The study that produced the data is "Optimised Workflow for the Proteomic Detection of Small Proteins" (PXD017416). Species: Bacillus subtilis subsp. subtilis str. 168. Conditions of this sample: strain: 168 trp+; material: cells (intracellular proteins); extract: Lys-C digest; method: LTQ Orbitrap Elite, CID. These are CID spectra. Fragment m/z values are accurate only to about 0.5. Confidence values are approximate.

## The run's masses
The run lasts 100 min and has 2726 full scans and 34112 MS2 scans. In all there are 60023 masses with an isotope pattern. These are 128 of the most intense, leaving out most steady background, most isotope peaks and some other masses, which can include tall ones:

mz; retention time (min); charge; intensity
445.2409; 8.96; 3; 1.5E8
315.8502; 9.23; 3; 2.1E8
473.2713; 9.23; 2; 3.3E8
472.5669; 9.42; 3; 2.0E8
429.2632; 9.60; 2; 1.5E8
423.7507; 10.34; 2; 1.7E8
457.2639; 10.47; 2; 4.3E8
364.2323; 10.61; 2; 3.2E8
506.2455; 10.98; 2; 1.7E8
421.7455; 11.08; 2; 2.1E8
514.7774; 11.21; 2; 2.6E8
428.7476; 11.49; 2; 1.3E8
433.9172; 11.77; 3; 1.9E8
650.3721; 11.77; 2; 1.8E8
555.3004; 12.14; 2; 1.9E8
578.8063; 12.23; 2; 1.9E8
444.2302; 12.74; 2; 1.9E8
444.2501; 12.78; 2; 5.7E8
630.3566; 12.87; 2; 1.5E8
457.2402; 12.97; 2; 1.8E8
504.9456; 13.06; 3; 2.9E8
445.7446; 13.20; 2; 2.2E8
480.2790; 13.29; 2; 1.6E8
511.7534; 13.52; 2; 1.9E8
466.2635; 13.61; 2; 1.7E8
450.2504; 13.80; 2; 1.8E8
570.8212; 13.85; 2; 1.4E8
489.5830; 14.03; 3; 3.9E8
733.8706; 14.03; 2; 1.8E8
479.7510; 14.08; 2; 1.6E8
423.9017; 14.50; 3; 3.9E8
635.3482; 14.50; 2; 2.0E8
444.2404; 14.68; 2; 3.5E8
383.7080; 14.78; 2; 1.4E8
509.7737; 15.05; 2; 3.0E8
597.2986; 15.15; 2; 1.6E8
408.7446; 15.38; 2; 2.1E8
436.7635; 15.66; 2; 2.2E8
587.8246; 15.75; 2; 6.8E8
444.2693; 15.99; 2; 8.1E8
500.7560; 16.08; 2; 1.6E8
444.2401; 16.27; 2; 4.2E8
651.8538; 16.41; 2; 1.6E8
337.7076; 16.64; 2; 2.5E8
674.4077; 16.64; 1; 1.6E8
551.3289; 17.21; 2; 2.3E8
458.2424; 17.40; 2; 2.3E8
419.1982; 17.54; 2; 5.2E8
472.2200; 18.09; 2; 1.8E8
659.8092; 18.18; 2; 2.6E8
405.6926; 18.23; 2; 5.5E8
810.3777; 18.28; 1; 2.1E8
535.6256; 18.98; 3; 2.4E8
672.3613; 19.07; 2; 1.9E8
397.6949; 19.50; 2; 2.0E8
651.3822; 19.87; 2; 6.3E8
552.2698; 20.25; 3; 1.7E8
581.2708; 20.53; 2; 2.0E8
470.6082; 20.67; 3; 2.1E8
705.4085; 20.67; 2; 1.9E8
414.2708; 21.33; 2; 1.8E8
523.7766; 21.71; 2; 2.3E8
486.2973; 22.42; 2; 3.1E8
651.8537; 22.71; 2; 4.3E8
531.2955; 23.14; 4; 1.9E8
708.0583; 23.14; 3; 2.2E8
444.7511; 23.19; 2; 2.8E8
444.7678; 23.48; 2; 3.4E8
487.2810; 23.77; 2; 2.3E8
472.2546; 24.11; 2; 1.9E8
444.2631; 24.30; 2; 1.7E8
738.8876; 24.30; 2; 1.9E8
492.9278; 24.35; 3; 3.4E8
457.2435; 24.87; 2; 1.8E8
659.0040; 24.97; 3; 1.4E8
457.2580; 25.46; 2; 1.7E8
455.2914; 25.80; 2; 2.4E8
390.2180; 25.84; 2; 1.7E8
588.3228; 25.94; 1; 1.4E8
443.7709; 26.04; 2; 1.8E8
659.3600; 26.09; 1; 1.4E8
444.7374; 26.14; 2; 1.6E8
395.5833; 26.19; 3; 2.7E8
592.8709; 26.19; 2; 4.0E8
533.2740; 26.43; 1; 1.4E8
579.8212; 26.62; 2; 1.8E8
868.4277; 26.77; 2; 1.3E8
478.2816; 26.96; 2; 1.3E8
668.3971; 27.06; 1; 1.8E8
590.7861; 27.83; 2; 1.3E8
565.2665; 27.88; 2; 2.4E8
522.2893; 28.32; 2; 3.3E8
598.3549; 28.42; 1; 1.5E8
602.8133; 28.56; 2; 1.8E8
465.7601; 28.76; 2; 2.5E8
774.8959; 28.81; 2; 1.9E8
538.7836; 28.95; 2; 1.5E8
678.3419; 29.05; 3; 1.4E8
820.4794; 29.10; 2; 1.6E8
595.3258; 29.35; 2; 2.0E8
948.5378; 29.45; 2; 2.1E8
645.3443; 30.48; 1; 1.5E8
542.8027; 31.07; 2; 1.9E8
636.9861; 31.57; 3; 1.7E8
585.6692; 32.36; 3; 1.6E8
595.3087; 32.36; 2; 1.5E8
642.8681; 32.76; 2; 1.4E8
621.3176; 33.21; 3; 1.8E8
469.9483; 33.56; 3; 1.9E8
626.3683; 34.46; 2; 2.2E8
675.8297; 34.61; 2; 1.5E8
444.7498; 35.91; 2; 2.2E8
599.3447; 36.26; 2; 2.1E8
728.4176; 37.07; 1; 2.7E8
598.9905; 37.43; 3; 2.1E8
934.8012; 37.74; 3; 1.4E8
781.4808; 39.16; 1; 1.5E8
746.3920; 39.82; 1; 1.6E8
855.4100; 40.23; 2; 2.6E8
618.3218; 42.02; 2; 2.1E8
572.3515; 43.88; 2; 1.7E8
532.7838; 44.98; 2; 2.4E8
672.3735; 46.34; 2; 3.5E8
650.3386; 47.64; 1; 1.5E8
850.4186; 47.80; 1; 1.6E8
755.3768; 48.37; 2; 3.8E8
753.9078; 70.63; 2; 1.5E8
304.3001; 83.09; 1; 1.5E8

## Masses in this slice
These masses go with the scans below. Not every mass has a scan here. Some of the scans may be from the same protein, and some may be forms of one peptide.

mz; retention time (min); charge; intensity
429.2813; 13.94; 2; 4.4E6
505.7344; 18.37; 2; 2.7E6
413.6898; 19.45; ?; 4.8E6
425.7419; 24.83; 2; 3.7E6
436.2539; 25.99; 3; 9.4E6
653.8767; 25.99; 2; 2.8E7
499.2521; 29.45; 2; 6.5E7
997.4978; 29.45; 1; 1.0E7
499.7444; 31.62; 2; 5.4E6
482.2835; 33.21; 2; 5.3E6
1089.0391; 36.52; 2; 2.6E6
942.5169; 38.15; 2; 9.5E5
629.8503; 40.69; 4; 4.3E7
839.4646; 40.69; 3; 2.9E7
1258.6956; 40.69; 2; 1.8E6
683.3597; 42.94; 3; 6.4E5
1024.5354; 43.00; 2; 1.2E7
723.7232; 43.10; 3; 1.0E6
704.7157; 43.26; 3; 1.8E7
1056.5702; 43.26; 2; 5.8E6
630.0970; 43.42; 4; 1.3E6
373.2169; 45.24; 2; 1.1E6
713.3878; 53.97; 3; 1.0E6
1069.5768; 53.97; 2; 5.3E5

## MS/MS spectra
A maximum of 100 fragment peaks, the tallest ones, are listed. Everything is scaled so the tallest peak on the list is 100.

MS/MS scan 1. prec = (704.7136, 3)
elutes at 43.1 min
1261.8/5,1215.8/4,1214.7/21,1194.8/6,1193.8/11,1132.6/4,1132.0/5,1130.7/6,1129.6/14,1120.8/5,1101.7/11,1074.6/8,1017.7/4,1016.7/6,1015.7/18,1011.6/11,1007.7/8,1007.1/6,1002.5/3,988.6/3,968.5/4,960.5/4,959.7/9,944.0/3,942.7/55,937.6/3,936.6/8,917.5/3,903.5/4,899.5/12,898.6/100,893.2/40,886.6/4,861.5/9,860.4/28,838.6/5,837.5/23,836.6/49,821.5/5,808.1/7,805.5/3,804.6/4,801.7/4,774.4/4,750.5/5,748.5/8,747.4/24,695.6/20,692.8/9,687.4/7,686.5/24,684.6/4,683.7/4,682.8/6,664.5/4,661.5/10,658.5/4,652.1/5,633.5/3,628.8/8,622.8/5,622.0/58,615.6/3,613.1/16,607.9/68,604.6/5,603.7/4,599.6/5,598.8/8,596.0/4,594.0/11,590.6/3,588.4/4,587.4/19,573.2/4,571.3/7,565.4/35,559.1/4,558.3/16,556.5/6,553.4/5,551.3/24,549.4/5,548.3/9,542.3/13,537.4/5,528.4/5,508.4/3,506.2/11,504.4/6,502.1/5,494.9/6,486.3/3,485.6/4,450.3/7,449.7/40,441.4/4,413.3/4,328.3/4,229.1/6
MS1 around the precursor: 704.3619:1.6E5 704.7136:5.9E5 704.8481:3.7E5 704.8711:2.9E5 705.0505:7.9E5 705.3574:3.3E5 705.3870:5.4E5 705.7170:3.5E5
Assignment: VEVIGC(+57.02)SRSLLPDPVETLK
Match probability: 0.99
Fragment ions:
b2 229.1
b3 328.3
b4 441.4
y8(2+) 449.7
b9(2+) 494.9
y9(2+) 506.2
b10-H2O(2+) 542.3
b10(2+) 551.3
y15(3+) 558.3
b11-H2O(2+) 598.8
b11(2+) 607.9
y17(3+) 628.8
y6 686.5
y6 M+1 687.4
y14(2+) 808.1
y15(2+) 836.6
y16(2+) 893.2
y8 898.6
y8 M+1 899.5
y17(2+) 942.7
b9 988.6
y18(2+) 1007.1
y9 1011.6
b10 1101.7
y11-H2O 1193.8
y11-H2O M+1 1194.8
b11 1214.7
b11 M+1 1215.8

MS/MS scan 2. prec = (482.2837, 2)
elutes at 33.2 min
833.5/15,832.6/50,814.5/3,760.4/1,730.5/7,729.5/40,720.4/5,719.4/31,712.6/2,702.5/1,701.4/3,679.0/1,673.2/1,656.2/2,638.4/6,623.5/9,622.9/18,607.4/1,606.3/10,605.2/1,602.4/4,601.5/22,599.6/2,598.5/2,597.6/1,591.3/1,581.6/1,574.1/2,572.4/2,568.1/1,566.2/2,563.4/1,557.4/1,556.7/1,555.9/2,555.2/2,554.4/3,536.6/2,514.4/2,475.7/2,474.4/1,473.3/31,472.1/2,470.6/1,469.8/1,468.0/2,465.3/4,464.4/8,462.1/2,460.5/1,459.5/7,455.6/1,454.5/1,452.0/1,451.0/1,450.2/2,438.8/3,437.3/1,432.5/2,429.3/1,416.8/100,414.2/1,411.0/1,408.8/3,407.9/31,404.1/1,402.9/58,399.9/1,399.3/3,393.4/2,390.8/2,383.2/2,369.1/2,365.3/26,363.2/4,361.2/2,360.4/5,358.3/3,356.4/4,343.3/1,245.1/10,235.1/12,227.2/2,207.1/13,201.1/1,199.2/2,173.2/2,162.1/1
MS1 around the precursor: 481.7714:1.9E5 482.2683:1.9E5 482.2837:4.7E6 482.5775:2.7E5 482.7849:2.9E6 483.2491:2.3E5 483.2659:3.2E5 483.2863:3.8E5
Assignment: SFQSRLLL
Match probability: 0.99
Fragment ions:
a2 207.1
y2-H2O 227.2
b2 235.1
y2 245.1
y3 358.3
b3 363.2
y6(2+) 365.3
b7(2+) 416.8
y7(2+) 438.8
prec-H2O(2+) 473.3
y4 514.4
y5 601.5
y5 M+1 602.4
b5 606.3
b5 M+1 607.4
b6-H2O 701.4
b6-H2O M+1 702.5
b6 719.4
b6 M+1 720.4
y6 729.5
y6 M+1 730.5
b7-H2O 814.5
b7 832.6
b7 M+1 833.5

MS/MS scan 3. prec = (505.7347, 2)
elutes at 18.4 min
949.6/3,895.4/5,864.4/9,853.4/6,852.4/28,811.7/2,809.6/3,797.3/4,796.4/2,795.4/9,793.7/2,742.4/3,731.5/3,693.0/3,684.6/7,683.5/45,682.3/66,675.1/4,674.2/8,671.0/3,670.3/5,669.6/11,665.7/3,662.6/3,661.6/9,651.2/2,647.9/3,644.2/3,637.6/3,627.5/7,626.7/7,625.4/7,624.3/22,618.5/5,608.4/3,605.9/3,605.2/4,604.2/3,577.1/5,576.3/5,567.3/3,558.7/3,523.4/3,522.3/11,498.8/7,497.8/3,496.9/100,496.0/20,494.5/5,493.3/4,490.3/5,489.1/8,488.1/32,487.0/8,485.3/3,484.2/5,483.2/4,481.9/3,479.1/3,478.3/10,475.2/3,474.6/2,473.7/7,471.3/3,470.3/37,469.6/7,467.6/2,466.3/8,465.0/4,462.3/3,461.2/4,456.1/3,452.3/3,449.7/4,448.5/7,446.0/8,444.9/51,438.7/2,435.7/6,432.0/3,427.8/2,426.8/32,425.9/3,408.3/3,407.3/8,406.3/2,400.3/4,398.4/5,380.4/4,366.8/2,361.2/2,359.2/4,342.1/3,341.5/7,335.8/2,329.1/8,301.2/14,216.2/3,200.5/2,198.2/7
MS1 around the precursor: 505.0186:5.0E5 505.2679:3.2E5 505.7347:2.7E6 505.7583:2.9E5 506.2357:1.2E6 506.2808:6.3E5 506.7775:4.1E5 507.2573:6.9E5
Assignment: ASGLC(+57.02)DM(+15.99)IK
Match probability: 0.99
Fragment ions:
b3-H2O 198.2
b3 216.2
a4 301.2
b4 329.1
y3 407.3
y3 M+1 408.3
y7(2+) 426.8
y8(2+) 470.3
prec-H2O(2+) 496.9
y4 522.3
y4 M+1 523.4
y5 682.3
y6 795.4
y6 M+1 796.4
y7 852.4
y7 M+1 853.4
b8 864.4

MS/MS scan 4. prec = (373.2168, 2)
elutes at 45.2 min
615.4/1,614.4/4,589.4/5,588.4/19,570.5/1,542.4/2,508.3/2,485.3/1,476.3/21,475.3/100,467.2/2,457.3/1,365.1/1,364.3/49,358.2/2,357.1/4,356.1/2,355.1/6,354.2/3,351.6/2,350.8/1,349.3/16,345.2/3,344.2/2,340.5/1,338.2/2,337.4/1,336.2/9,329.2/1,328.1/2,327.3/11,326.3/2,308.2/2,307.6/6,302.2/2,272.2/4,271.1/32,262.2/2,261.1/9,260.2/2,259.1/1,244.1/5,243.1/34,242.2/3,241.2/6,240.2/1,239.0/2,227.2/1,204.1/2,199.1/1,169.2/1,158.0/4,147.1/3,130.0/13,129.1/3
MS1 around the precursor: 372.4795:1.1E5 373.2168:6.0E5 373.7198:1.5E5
Assignment: (+26.02)-MLTIGGK
Match probability: 0.85
Fragment ions:
y1-H2O 129.1
a1 or y1-NH3 130.0
y1 147.1
b1 158.0
a2 243.1
y3 261.1
b2 271.1
b3-H2O 354.2
y4-NH3 357.1
prec-H2O(2+) 364.3
b4-H2O 467.2
y5 475.3
y5 M+1 476.3
y6 588.4
y6 M+1 589.4

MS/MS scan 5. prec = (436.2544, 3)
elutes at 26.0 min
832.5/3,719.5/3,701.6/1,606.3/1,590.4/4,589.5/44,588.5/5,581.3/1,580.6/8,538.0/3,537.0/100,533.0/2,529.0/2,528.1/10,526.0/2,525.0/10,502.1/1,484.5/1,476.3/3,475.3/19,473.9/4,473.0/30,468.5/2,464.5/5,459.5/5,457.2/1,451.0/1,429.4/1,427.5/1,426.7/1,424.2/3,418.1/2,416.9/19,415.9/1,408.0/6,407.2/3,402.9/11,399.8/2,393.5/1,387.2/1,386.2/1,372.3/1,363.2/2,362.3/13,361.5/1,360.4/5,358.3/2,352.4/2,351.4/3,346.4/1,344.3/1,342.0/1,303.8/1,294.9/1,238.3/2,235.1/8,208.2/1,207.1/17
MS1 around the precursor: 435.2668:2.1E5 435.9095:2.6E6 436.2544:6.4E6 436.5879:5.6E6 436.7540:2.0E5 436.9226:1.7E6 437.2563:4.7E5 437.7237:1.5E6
Relative to scan 2, this peptide measures about 343.19 Da heavier. The peaks in common include scan 2's b2, b6, b7 and b7(2+). Shifted by that mass, divided by the ion's charge: that scan's y2 to 588.5 (y6 here), y6(2+) to 537.0 (y10(2+) here).
Assignment: SFQSRLLLGTGK
Match probability: 0.99
Fragment ions:
a2 207.1
b2 235.1
y5(2+) 238.3
b6(2+) 360.4
y4 362.3
b7(2+) 416.9
y9(2+) 473.0
y5 475.3
y5 M+1 476.3
y10-H2O(2+) 528.1
y10(2+) 537.0
y6 588.5
b6 719.5
b7 832.5

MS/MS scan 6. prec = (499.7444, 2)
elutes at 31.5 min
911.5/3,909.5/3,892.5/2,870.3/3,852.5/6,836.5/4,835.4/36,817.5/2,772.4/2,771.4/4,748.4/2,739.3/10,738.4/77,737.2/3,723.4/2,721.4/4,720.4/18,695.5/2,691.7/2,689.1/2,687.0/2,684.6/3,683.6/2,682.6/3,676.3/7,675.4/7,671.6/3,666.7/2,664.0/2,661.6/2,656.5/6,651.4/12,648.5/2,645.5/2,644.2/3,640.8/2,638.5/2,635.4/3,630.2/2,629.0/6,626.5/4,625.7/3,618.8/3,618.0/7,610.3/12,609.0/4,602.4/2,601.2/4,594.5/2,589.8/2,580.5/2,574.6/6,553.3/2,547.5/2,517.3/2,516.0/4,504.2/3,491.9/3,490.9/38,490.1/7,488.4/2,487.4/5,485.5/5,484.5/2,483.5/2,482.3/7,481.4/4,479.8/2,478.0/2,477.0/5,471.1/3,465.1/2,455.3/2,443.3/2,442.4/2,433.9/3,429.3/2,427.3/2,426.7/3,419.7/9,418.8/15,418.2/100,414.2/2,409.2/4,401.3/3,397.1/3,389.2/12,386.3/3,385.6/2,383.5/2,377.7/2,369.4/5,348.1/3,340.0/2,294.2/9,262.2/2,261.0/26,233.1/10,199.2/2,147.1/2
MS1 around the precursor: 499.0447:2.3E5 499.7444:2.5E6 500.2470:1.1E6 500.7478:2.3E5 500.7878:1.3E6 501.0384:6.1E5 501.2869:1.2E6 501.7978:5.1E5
Assignment: YPSFDIQ(+0.98)K
Match probability: 0.99
Fragment ions:
a2 233.1
b2 261.0
b3 348.1
y3 389.2
y7(2+) 418.2
prec-H2O(2+) 490.9
y4 504.2
b5 610.3
y5 651.4
y6-H2O 720.4
y6 738.4
y6 M+1 739.3
y7 835.4
y7 M+1 836.5
b7 852.5

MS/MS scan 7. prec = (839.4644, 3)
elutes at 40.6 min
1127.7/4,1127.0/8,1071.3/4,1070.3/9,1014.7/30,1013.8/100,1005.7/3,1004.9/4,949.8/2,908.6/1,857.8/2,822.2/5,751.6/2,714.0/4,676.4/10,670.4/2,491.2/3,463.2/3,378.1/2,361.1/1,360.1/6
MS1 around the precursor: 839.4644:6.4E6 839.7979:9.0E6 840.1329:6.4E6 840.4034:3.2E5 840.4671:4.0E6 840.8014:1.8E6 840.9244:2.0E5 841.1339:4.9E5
Assignment: YTLLPNTAGASTAEEAVRIARLAK
Match probability: 0.90
Fragment ions:
b3-H2O 360.1
b3-H2O M+1 361.1
b3 378.1
a4 463.2
b4 491.2
y20(3+) 676.4
y16(2+) 822.2
y17(2+) 857.8
y8-H2O 908.6
y20(2+) 1013.8
y21(2+) 1070.3
y22(2+) 1127.0

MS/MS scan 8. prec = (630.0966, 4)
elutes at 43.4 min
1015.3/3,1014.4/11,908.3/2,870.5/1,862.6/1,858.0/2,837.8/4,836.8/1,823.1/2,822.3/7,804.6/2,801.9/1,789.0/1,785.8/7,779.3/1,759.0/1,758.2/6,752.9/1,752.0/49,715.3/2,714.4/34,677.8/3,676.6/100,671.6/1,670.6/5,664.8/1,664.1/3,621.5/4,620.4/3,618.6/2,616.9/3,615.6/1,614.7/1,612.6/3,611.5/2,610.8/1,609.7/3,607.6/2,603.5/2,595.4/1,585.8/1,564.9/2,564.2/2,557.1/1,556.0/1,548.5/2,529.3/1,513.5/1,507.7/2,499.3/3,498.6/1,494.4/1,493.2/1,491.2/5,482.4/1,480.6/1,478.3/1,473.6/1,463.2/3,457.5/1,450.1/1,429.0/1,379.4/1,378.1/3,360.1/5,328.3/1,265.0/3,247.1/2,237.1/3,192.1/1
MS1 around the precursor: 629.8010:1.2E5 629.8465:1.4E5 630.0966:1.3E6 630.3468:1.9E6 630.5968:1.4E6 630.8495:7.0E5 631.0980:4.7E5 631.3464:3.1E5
Against scan 7, the neutral mass is about 0.99 Da heavier. Shared peaks include scan 7's b3, b4 and y20(3+).
Assignment: YTLLPN(+0.98)TAGASTAEEAVRIARLAK
Match probability: 0.55
Fragment ions:
a2 237.1
b2 265.0
b3-H2O 360.1
b3 378.1
b4 491.2
y9(2+) 499.3
y16(3+) 548.5
y12(2+) 664.1
y20(3+) 676.6
y13(2+) 714.4
y22(3+) or b15-H2O(2+) 752.0
y20(2+) 1014.4

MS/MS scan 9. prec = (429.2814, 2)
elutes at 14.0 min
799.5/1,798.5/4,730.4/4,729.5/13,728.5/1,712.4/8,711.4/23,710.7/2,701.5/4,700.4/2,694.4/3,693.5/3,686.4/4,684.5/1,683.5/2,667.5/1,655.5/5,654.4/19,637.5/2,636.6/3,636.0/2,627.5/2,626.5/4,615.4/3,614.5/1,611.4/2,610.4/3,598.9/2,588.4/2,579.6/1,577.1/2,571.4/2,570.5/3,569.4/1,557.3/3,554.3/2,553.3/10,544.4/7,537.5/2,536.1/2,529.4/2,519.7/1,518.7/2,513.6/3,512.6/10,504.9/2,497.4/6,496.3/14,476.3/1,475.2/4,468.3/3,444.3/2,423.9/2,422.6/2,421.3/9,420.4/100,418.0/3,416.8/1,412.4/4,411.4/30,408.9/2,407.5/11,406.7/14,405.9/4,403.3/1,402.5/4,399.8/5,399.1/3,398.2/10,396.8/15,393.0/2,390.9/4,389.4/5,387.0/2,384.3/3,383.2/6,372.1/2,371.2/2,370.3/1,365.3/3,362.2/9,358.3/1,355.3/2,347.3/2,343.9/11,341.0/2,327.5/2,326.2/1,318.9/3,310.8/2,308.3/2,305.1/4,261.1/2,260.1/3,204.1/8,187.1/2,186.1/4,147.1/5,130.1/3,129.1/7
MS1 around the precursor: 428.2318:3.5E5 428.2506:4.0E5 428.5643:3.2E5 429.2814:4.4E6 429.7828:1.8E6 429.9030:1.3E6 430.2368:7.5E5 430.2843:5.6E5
Relative to scan 5, the neutral mass is about 449.19 Da lighter. Shared peaks include scan 5's y4 and y5. Shifted by that mass: that scan's b7 to 383.2 (b3 here).
Assignment: RLLLGTGK
Match probability: 0.99
Fragment ions:
y1 147.1
y2-H2O 186.1
y2 204.1
y3 305.1
a3 355.3
y4 362.2
b3-H2O 365.3
b3 383.2
prec-H2O(2+) 420.4
y5 475.2
y5 M+1 476.3
b4 496.3
b4 M+1 497.4
b5 553.3
b5 M+1 554.3
b6 654.4
b6 M+1 655.5
b7-H2O 693.5
y7 701.5
b7 711.4
b7 M+1 712.4

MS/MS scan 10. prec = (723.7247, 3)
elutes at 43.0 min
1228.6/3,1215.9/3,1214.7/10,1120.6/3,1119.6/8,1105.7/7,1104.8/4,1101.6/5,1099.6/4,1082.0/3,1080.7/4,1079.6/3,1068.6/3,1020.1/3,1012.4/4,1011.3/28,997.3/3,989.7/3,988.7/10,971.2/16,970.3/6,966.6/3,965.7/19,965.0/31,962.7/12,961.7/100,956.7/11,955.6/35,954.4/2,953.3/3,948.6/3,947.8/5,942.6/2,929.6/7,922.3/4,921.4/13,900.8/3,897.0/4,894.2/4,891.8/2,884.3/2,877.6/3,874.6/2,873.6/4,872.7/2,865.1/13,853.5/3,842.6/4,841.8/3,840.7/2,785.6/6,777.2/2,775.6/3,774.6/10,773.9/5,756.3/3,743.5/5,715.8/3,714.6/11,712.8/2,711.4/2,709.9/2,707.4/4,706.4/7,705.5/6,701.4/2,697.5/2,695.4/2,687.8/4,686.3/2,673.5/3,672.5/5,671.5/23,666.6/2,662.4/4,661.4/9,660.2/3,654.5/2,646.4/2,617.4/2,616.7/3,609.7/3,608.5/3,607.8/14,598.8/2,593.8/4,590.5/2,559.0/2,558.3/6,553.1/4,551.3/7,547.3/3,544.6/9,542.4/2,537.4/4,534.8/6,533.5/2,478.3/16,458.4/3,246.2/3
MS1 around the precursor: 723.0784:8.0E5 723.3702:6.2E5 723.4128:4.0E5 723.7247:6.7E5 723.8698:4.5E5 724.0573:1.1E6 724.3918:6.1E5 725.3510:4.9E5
Relative to scan 1, this peptide measures about 57.03 Da heavier. Recurring here: that scan's b9, b10, b11 and b11(2+). Shifted by that mass, divided by the ion's charge: scan 1's y6 to 743.5, y8 to 955.6, y8(2+) to 478.3, y9 to 1068.6, y15(2+) to 865.1.
Assignment: VEVIGC(+57.02)SRSLLPDPVE(+57.02)TLK
Match probability: 0.70
Fragment ions:
y8(2+) 478.3
y4 547.3
b11(2+) 607.8
y5 646.4
y6 743.5
y15(2+) 865.1
y16(2+) 921.4
y8 955.6
y8 M+1 956.7
y17(2+) 971.2
b9 988.7
b9 M+1 989.7
y9 1068.6
b10 1101.6
b11 1214.7
b11 M+1 1215.9

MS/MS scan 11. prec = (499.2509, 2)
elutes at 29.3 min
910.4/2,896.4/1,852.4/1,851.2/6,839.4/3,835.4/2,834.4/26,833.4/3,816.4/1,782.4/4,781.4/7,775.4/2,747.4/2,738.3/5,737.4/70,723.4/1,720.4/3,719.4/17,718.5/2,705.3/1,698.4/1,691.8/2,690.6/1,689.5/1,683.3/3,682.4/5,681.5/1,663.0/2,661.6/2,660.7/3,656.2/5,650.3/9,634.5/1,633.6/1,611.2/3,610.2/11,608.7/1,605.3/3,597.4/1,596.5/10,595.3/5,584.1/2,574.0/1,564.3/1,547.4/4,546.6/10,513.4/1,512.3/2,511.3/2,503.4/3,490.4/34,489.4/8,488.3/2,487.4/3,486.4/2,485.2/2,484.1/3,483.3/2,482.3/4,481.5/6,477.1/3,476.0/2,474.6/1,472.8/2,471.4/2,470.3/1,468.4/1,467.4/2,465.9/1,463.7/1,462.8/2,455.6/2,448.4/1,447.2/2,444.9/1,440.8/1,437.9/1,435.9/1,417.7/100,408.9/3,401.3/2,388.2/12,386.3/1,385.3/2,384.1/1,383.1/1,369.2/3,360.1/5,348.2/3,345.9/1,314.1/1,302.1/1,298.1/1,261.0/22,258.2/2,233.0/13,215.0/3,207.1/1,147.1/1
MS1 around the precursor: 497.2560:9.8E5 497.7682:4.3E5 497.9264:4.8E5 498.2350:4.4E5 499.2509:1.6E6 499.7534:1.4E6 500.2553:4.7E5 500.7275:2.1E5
Compared with scan 6, this peptide measures about 0.99 Da lighter. Shared peaks include scan 6's b2, b3, b5 and y7(2+).
Assignment: YPSFDIQK
Match probability: 0.99
Fragment ions:
a2 233.0
b2 261.0
b3 348.2
y6(2+) 369.2
y3 388.2
y7(2+) 417.7
b4-H2O 477.1
prec-H2O(2+) 490.4
y4 503.4
b5 610.2
b5 M+1 611.2
y5 650.3
y6-H2O 719.4
y6 737.4
y6 M+1 738.3
b7-H2O 833.4
y7 834.4
y7 M+1 835.4
b7 851.2

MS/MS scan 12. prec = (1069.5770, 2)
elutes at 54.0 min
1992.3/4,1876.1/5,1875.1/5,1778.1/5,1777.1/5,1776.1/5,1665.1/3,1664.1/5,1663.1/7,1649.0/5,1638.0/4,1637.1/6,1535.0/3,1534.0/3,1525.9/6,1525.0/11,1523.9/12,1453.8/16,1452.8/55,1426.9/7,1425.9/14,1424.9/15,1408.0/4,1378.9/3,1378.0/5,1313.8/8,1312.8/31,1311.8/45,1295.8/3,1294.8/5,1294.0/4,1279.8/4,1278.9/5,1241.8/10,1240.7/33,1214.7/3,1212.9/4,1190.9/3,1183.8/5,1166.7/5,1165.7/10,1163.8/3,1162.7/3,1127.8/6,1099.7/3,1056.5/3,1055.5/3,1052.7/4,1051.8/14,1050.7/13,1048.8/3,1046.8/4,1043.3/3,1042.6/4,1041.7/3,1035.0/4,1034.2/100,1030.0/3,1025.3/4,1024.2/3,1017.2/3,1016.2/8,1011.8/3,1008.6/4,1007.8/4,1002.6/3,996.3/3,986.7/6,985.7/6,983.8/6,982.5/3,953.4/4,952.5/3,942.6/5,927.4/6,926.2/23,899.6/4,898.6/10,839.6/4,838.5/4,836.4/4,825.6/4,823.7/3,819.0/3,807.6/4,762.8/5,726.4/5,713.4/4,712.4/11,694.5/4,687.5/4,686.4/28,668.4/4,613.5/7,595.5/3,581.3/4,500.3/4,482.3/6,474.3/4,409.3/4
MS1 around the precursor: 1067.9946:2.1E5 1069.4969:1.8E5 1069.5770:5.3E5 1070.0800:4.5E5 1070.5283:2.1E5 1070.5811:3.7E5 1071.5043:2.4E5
Compared with scan 1, the neutral mass is about 26.02 Da heavier. The peaks in common include that scan's y6 and y8. Moved by the same mass: scan 1's b10 to 1127.8, b11 to 1240.7.
Assignment: (+26.02)-VEVIGC(+57.02)SRSLLPDPVETLK
Match probability: 0.85
Fragment ions:
y6-H2O 668.4
y6 686.4
y6 M+1 687.5
y8 898.6
a10 1099.7
b10 1127.8
b11 1240.7
b11 M+1 1241.8
a13 1424.9
b13 1452.8
b13 M+1 1453.8
b15 1649.0
b18 1992.3

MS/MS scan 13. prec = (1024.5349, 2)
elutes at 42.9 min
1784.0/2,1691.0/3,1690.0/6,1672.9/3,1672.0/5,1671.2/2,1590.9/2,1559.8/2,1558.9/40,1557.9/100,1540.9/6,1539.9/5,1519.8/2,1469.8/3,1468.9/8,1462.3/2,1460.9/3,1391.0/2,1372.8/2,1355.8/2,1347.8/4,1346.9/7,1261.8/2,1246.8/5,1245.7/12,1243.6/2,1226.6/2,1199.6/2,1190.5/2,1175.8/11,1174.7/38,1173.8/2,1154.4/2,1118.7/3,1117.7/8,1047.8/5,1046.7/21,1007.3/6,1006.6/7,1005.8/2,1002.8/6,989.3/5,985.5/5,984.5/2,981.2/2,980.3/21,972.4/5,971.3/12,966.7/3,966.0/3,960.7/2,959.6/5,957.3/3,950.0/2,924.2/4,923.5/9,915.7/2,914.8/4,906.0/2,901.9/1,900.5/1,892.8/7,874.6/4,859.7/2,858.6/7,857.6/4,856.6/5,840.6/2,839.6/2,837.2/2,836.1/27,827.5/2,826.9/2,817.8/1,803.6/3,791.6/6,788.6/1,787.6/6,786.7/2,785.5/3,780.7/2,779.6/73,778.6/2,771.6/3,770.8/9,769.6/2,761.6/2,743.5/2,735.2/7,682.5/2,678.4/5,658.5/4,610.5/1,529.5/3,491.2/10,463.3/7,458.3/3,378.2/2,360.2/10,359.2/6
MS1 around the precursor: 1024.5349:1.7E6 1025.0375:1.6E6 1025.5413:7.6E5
Compared with scan 7, the neutral mass is about 468.32 Da lighter. Shared peaks include scan 7's b3. Shifted by that mass, divided by the ion's charge: scan 7's y20(2+) to 779.6 (y16(2+) here), y21(2+) to 836.1 (y17(2+) here), y22(2+) to 892.8 (y18(2+) here).
Assignment: YTLLPNTAGASTAEEAVRIA
Match probability: 0.99
Fragment ions:
b3-H2O 360.2
b3 378.2
y4 458.3
a4 463.3
y5 529.5
y6 658.5
y16-H2O(2+) 770.8
y16(2+) 779.6
b7-H2O 785.5
y7 787.6
y7 M+1 788.6
b7 803.6
y17(2+) 836.1
b8-H2O 856.6
y8 858.6
y8 M+1 859.7
b8 874.6
y18(2+) 892.8
b18(2+) 923.5
y9 959.6
y9 M+1 960.7
b19-H2O(2+) 971.3
b19(2+) 980.3
b10 1002.8
y10 1046.7
y10 M+1 1047.8
y11 1117.7
y11 M+1 1118.7
y12 1174.7
y12 M+1 1175.8
y13 1245.7
y13 M+1 1246.8
y14 1346.9
y14 M+1 1347.8
b14-H2O 1372.8
y15 1460.9
b15 1519.8
y16-H2O 1539.9
y16-NH3 1540.9
y16 1557.9
y16 M+1 1558.9
b17-H2O 1672.0
b17 1690.0
b17 M+1 1691.0

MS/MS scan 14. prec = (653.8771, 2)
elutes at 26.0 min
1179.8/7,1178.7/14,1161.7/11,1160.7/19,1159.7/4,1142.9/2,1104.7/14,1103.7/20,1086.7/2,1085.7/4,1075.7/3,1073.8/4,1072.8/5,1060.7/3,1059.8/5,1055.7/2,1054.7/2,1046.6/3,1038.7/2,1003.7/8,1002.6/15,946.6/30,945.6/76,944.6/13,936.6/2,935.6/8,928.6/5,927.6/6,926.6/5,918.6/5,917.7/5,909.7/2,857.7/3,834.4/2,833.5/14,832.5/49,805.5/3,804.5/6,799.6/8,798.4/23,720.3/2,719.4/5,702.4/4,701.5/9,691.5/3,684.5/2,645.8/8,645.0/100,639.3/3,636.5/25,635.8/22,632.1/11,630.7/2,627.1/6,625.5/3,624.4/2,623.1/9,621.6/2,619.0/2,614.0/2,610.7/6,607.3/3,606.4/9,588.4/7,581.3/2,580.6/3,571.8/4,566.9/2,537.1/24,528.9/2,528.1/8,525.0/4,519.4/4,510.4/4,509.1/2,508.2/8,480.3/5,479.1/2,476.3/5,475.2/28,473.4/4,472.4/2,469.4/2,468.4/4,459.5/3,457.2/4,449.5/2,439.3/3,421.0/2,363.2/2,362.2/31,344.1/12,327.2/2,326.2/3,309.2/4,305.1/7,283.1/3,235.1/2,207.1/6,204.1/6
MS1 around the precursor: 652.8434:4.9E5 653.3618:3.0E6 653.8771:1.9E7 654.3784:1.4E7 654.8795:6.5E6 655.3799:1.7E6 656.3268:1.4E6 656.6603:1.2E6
The same neutral mass as scan 5, in a different charge state and at about the same time. Shared peaks include that scan's b2, b6, b7, y4, y5 and y10(2+).
Assignment: SFQSRLLLGTGK
Match probability: 0.99
Fragment ions:
y2 204.1
a2 207.1
b2 235.1
y4 362.2
b3 363.2
y5-H2O 457.2
y5 475.2
y5 M+1 476.3
y10(2+) 537.1
b5 606.4
b5 M+1 607.3
prec-H2O(2+) 645.0
y7 701.5
b6 719.4
b6 M+1 720.3
a7 804.5
b7 832.5
b7 M+1 833.5
y8 857.7
y9-H2O 926.6
y9 944.6
b8 945.6
b8 M+1 946.6
b9 1002.6
b9 M+1 1003.7
y10-H2O 1054.7
y10-NH3 1055.7
b10-H2O 1085.7
b10 1103.7
b10 M+1 1104.7
b11 1160.7
b11 M+1 1161.7

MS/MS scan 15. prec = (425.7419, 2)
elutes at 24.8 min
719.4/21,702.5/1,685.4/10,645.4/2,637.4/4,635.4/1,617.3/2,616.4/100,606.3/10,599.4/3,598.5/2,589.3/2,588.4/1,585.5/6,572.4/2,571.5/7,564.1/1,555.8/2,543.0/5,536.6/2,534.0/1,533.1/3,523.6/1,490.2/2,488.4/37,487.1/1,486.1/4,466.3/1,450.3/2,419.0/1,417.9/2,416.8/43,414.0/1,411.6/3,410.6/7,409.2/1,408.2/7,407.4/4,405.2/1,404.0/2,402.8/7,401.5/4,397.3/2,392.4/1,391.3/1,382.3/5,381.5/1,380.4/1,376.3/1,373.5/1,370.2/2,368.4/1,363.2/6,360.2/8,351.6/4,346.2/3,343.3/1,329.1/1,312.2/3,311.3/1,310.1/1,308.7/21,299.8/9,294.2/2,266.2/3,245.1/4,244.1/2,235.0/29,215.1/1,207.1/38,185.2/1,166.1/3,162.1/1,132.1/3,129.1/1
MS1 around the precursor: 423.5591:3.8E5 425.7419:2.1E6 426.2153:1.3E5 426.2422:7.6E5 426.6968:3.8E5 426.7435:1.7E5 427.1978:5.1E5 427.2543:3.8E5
Compared with scan 2, this peptide measures about 113.08 Da lighter. The peaks in common include scan 2's b2, b3, b5, b6 and y2. Moved by the same mass, divided by the ion's charge: that scan's b7(2+) to 360.2 (b6(2+) here), y5 to 488.4 (y4 here), y6 to 616.4 (y5 here), y6(2+) to 308.7 (y5(2+) here), y7(2+) to 382.3 (y6(2+) here).
Assignment: SFQSRLL
Match probability: 0.99
Fragment ions:
y1 132.1
a2 207.1
b2 235.0
y2 245.1
y5-H2O(2+) 299.8
y5(2+) 308.7
b3-NH3 346.2
b6(2+) 360.2
b3 363.2
y6(2+) 382.3
prec-H2O(2+) 416.8
b4 450.3
y4 488.4
b5-NH3 589.3
y5-H2O 598.5
y5-NH3 599.4
b5 606.3
y5 616.4
y5 M+1 617.3
b6 719.4

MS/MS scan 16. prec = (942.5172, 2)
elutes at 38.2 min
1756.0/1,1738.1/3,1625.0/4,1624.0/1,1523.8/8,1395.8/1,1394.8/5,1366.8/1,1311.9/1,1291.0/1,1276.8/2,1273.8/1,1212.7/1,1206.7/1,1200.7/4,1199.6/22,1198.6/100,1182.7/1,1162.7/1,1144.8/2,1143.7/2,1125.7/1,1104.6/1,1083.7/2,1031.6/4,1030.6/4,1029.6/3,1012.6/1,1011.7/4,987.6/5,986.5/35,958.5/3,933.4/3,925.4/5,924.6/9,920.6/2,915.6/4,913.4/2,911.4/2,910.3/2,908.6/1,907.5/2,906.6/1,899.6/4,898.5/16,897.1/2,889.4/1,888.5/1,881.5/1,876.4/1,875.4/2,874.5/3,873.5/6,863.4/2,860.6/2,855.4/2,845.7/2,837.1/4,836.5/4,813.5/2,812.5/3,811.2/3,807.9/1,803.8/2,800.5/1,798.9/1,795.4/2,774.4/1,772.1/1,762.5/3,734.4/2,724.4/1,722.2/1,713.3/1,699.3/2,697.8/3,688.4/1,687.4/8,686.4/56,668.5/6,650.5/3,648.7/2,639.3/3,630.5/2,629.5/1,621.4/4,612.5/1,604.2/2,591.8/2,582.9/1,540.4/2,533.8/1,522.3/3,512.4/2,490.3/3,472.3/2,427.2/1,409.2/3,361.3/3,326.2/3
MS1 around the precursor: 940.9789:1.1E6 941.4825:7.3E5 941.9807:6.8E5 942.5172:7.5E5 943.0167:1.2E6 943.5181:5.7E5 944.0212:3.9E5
Compared with scan 1, this peptide measures about 228.10 Da lighter. The peaks in common include scan 1's y6, y8, y9 and y15(2+). Shifted by that mass: scan 1's b10 to 873.5 (b8 here), b11 to 986.5 (b9 here).
Assignment: VIGC(+57.02)SRSLLPDPVETLK
Match probability: 0.99
Fragment ions:
y3 361.3
y4-H2O 472.3
y4 490.3
y6-H2O 668.5
y6 686.4
y6 M+1 687.4
y15(2+) 836.5
b8 873.5
b8 M+1 874.5
y8 898.5
y8 M+1 899.6
prec-H2O(2+) 933.4
a9 958.5
b9 986.5
b9 M+1 987.6
y9 1011.7
y9 M+1 1012.6
b11 1198.6
b11 M+1 1199.6
b13 1394.8
b13 M+1 1395.8
b14 1523.8
b15 1625.0

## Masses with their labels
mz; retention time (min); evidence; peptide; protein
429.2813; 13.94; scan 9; RLLLGTGK; thiG
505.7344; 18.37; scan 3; ASGLC(+57.02)DM(+15.99)IK; thiG
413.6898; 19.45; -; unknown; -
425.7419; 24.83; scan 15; SFQSRLL; thiG
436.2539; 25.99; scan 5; SFQSRLLLGTGK; thiG
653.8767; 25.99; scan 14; SFQSRLLLGTGK; thiG
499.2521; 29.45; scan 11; YPSFDIQK; thiG
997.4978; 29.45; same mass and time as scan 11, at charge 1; YPSFDIQK; thiG
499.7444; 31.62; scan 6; YPSFDIQ(+0.98)K; thiG
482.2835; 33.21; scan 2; SFQSRLLL; thiG
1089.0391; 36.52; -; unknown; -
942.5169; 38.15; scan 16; VIGC(+57.02)SRSLLPDPVETLK; thiG
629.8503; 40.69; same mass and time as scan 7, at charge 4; YTLLPNTAGASTAEEAVRIARLAK; thiG
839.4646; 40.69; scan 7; YTLLPNTAGASTAEEAVRIARLAK; thiG
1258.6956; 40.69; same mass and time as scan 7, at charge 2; YTLLPNTAGASTAEEAVRIARLAK; thiG
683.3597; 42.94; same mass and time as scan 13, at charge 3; YTLLPNTAGASTAEEAVRIA; thiG
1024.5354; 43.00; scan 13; YTLLPNTAGASTAEEAVRIA; thiG
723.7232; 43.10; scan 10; VEVIGC(+57.02)SRSLLPDPVE(+57.02)TLK (uncertain); thiG, if the peptide is right
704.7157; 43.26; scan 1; VEVIGC(+57.02)SRSLLPDPVETLK; thiG
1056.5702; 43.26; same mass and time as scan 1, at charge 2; VEVIGC(+57.02)SRSLLPDPVETLK; thiG
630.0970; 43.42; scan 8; YTLLPN(+0.98)TAGASTAEEAVRIARLAK (uncertain); thiG, if the peptide is right
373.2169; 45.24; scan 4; (+26.02)-MLTIGGK; thiG
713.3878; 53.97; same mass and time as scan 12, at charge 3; (+26.02)-VEVIGC(+57.02)SRSLLPDPVETLK; thiG
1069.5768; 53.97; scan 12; (+26.02)-VEVIGC(+57.02)SRSLLPDPVETLK; thiG

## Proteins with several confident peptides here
- Scans 1, 2, 3, 4, 5, 6, 7, 9, 11, 12, 13, 14, 15 and 16: 11 peptides of Thiazole synthase (thiG, O31618). These scans cover residues 3-29 and 66-117 of its 256 residues. Scans 8 and 10 may belong here too.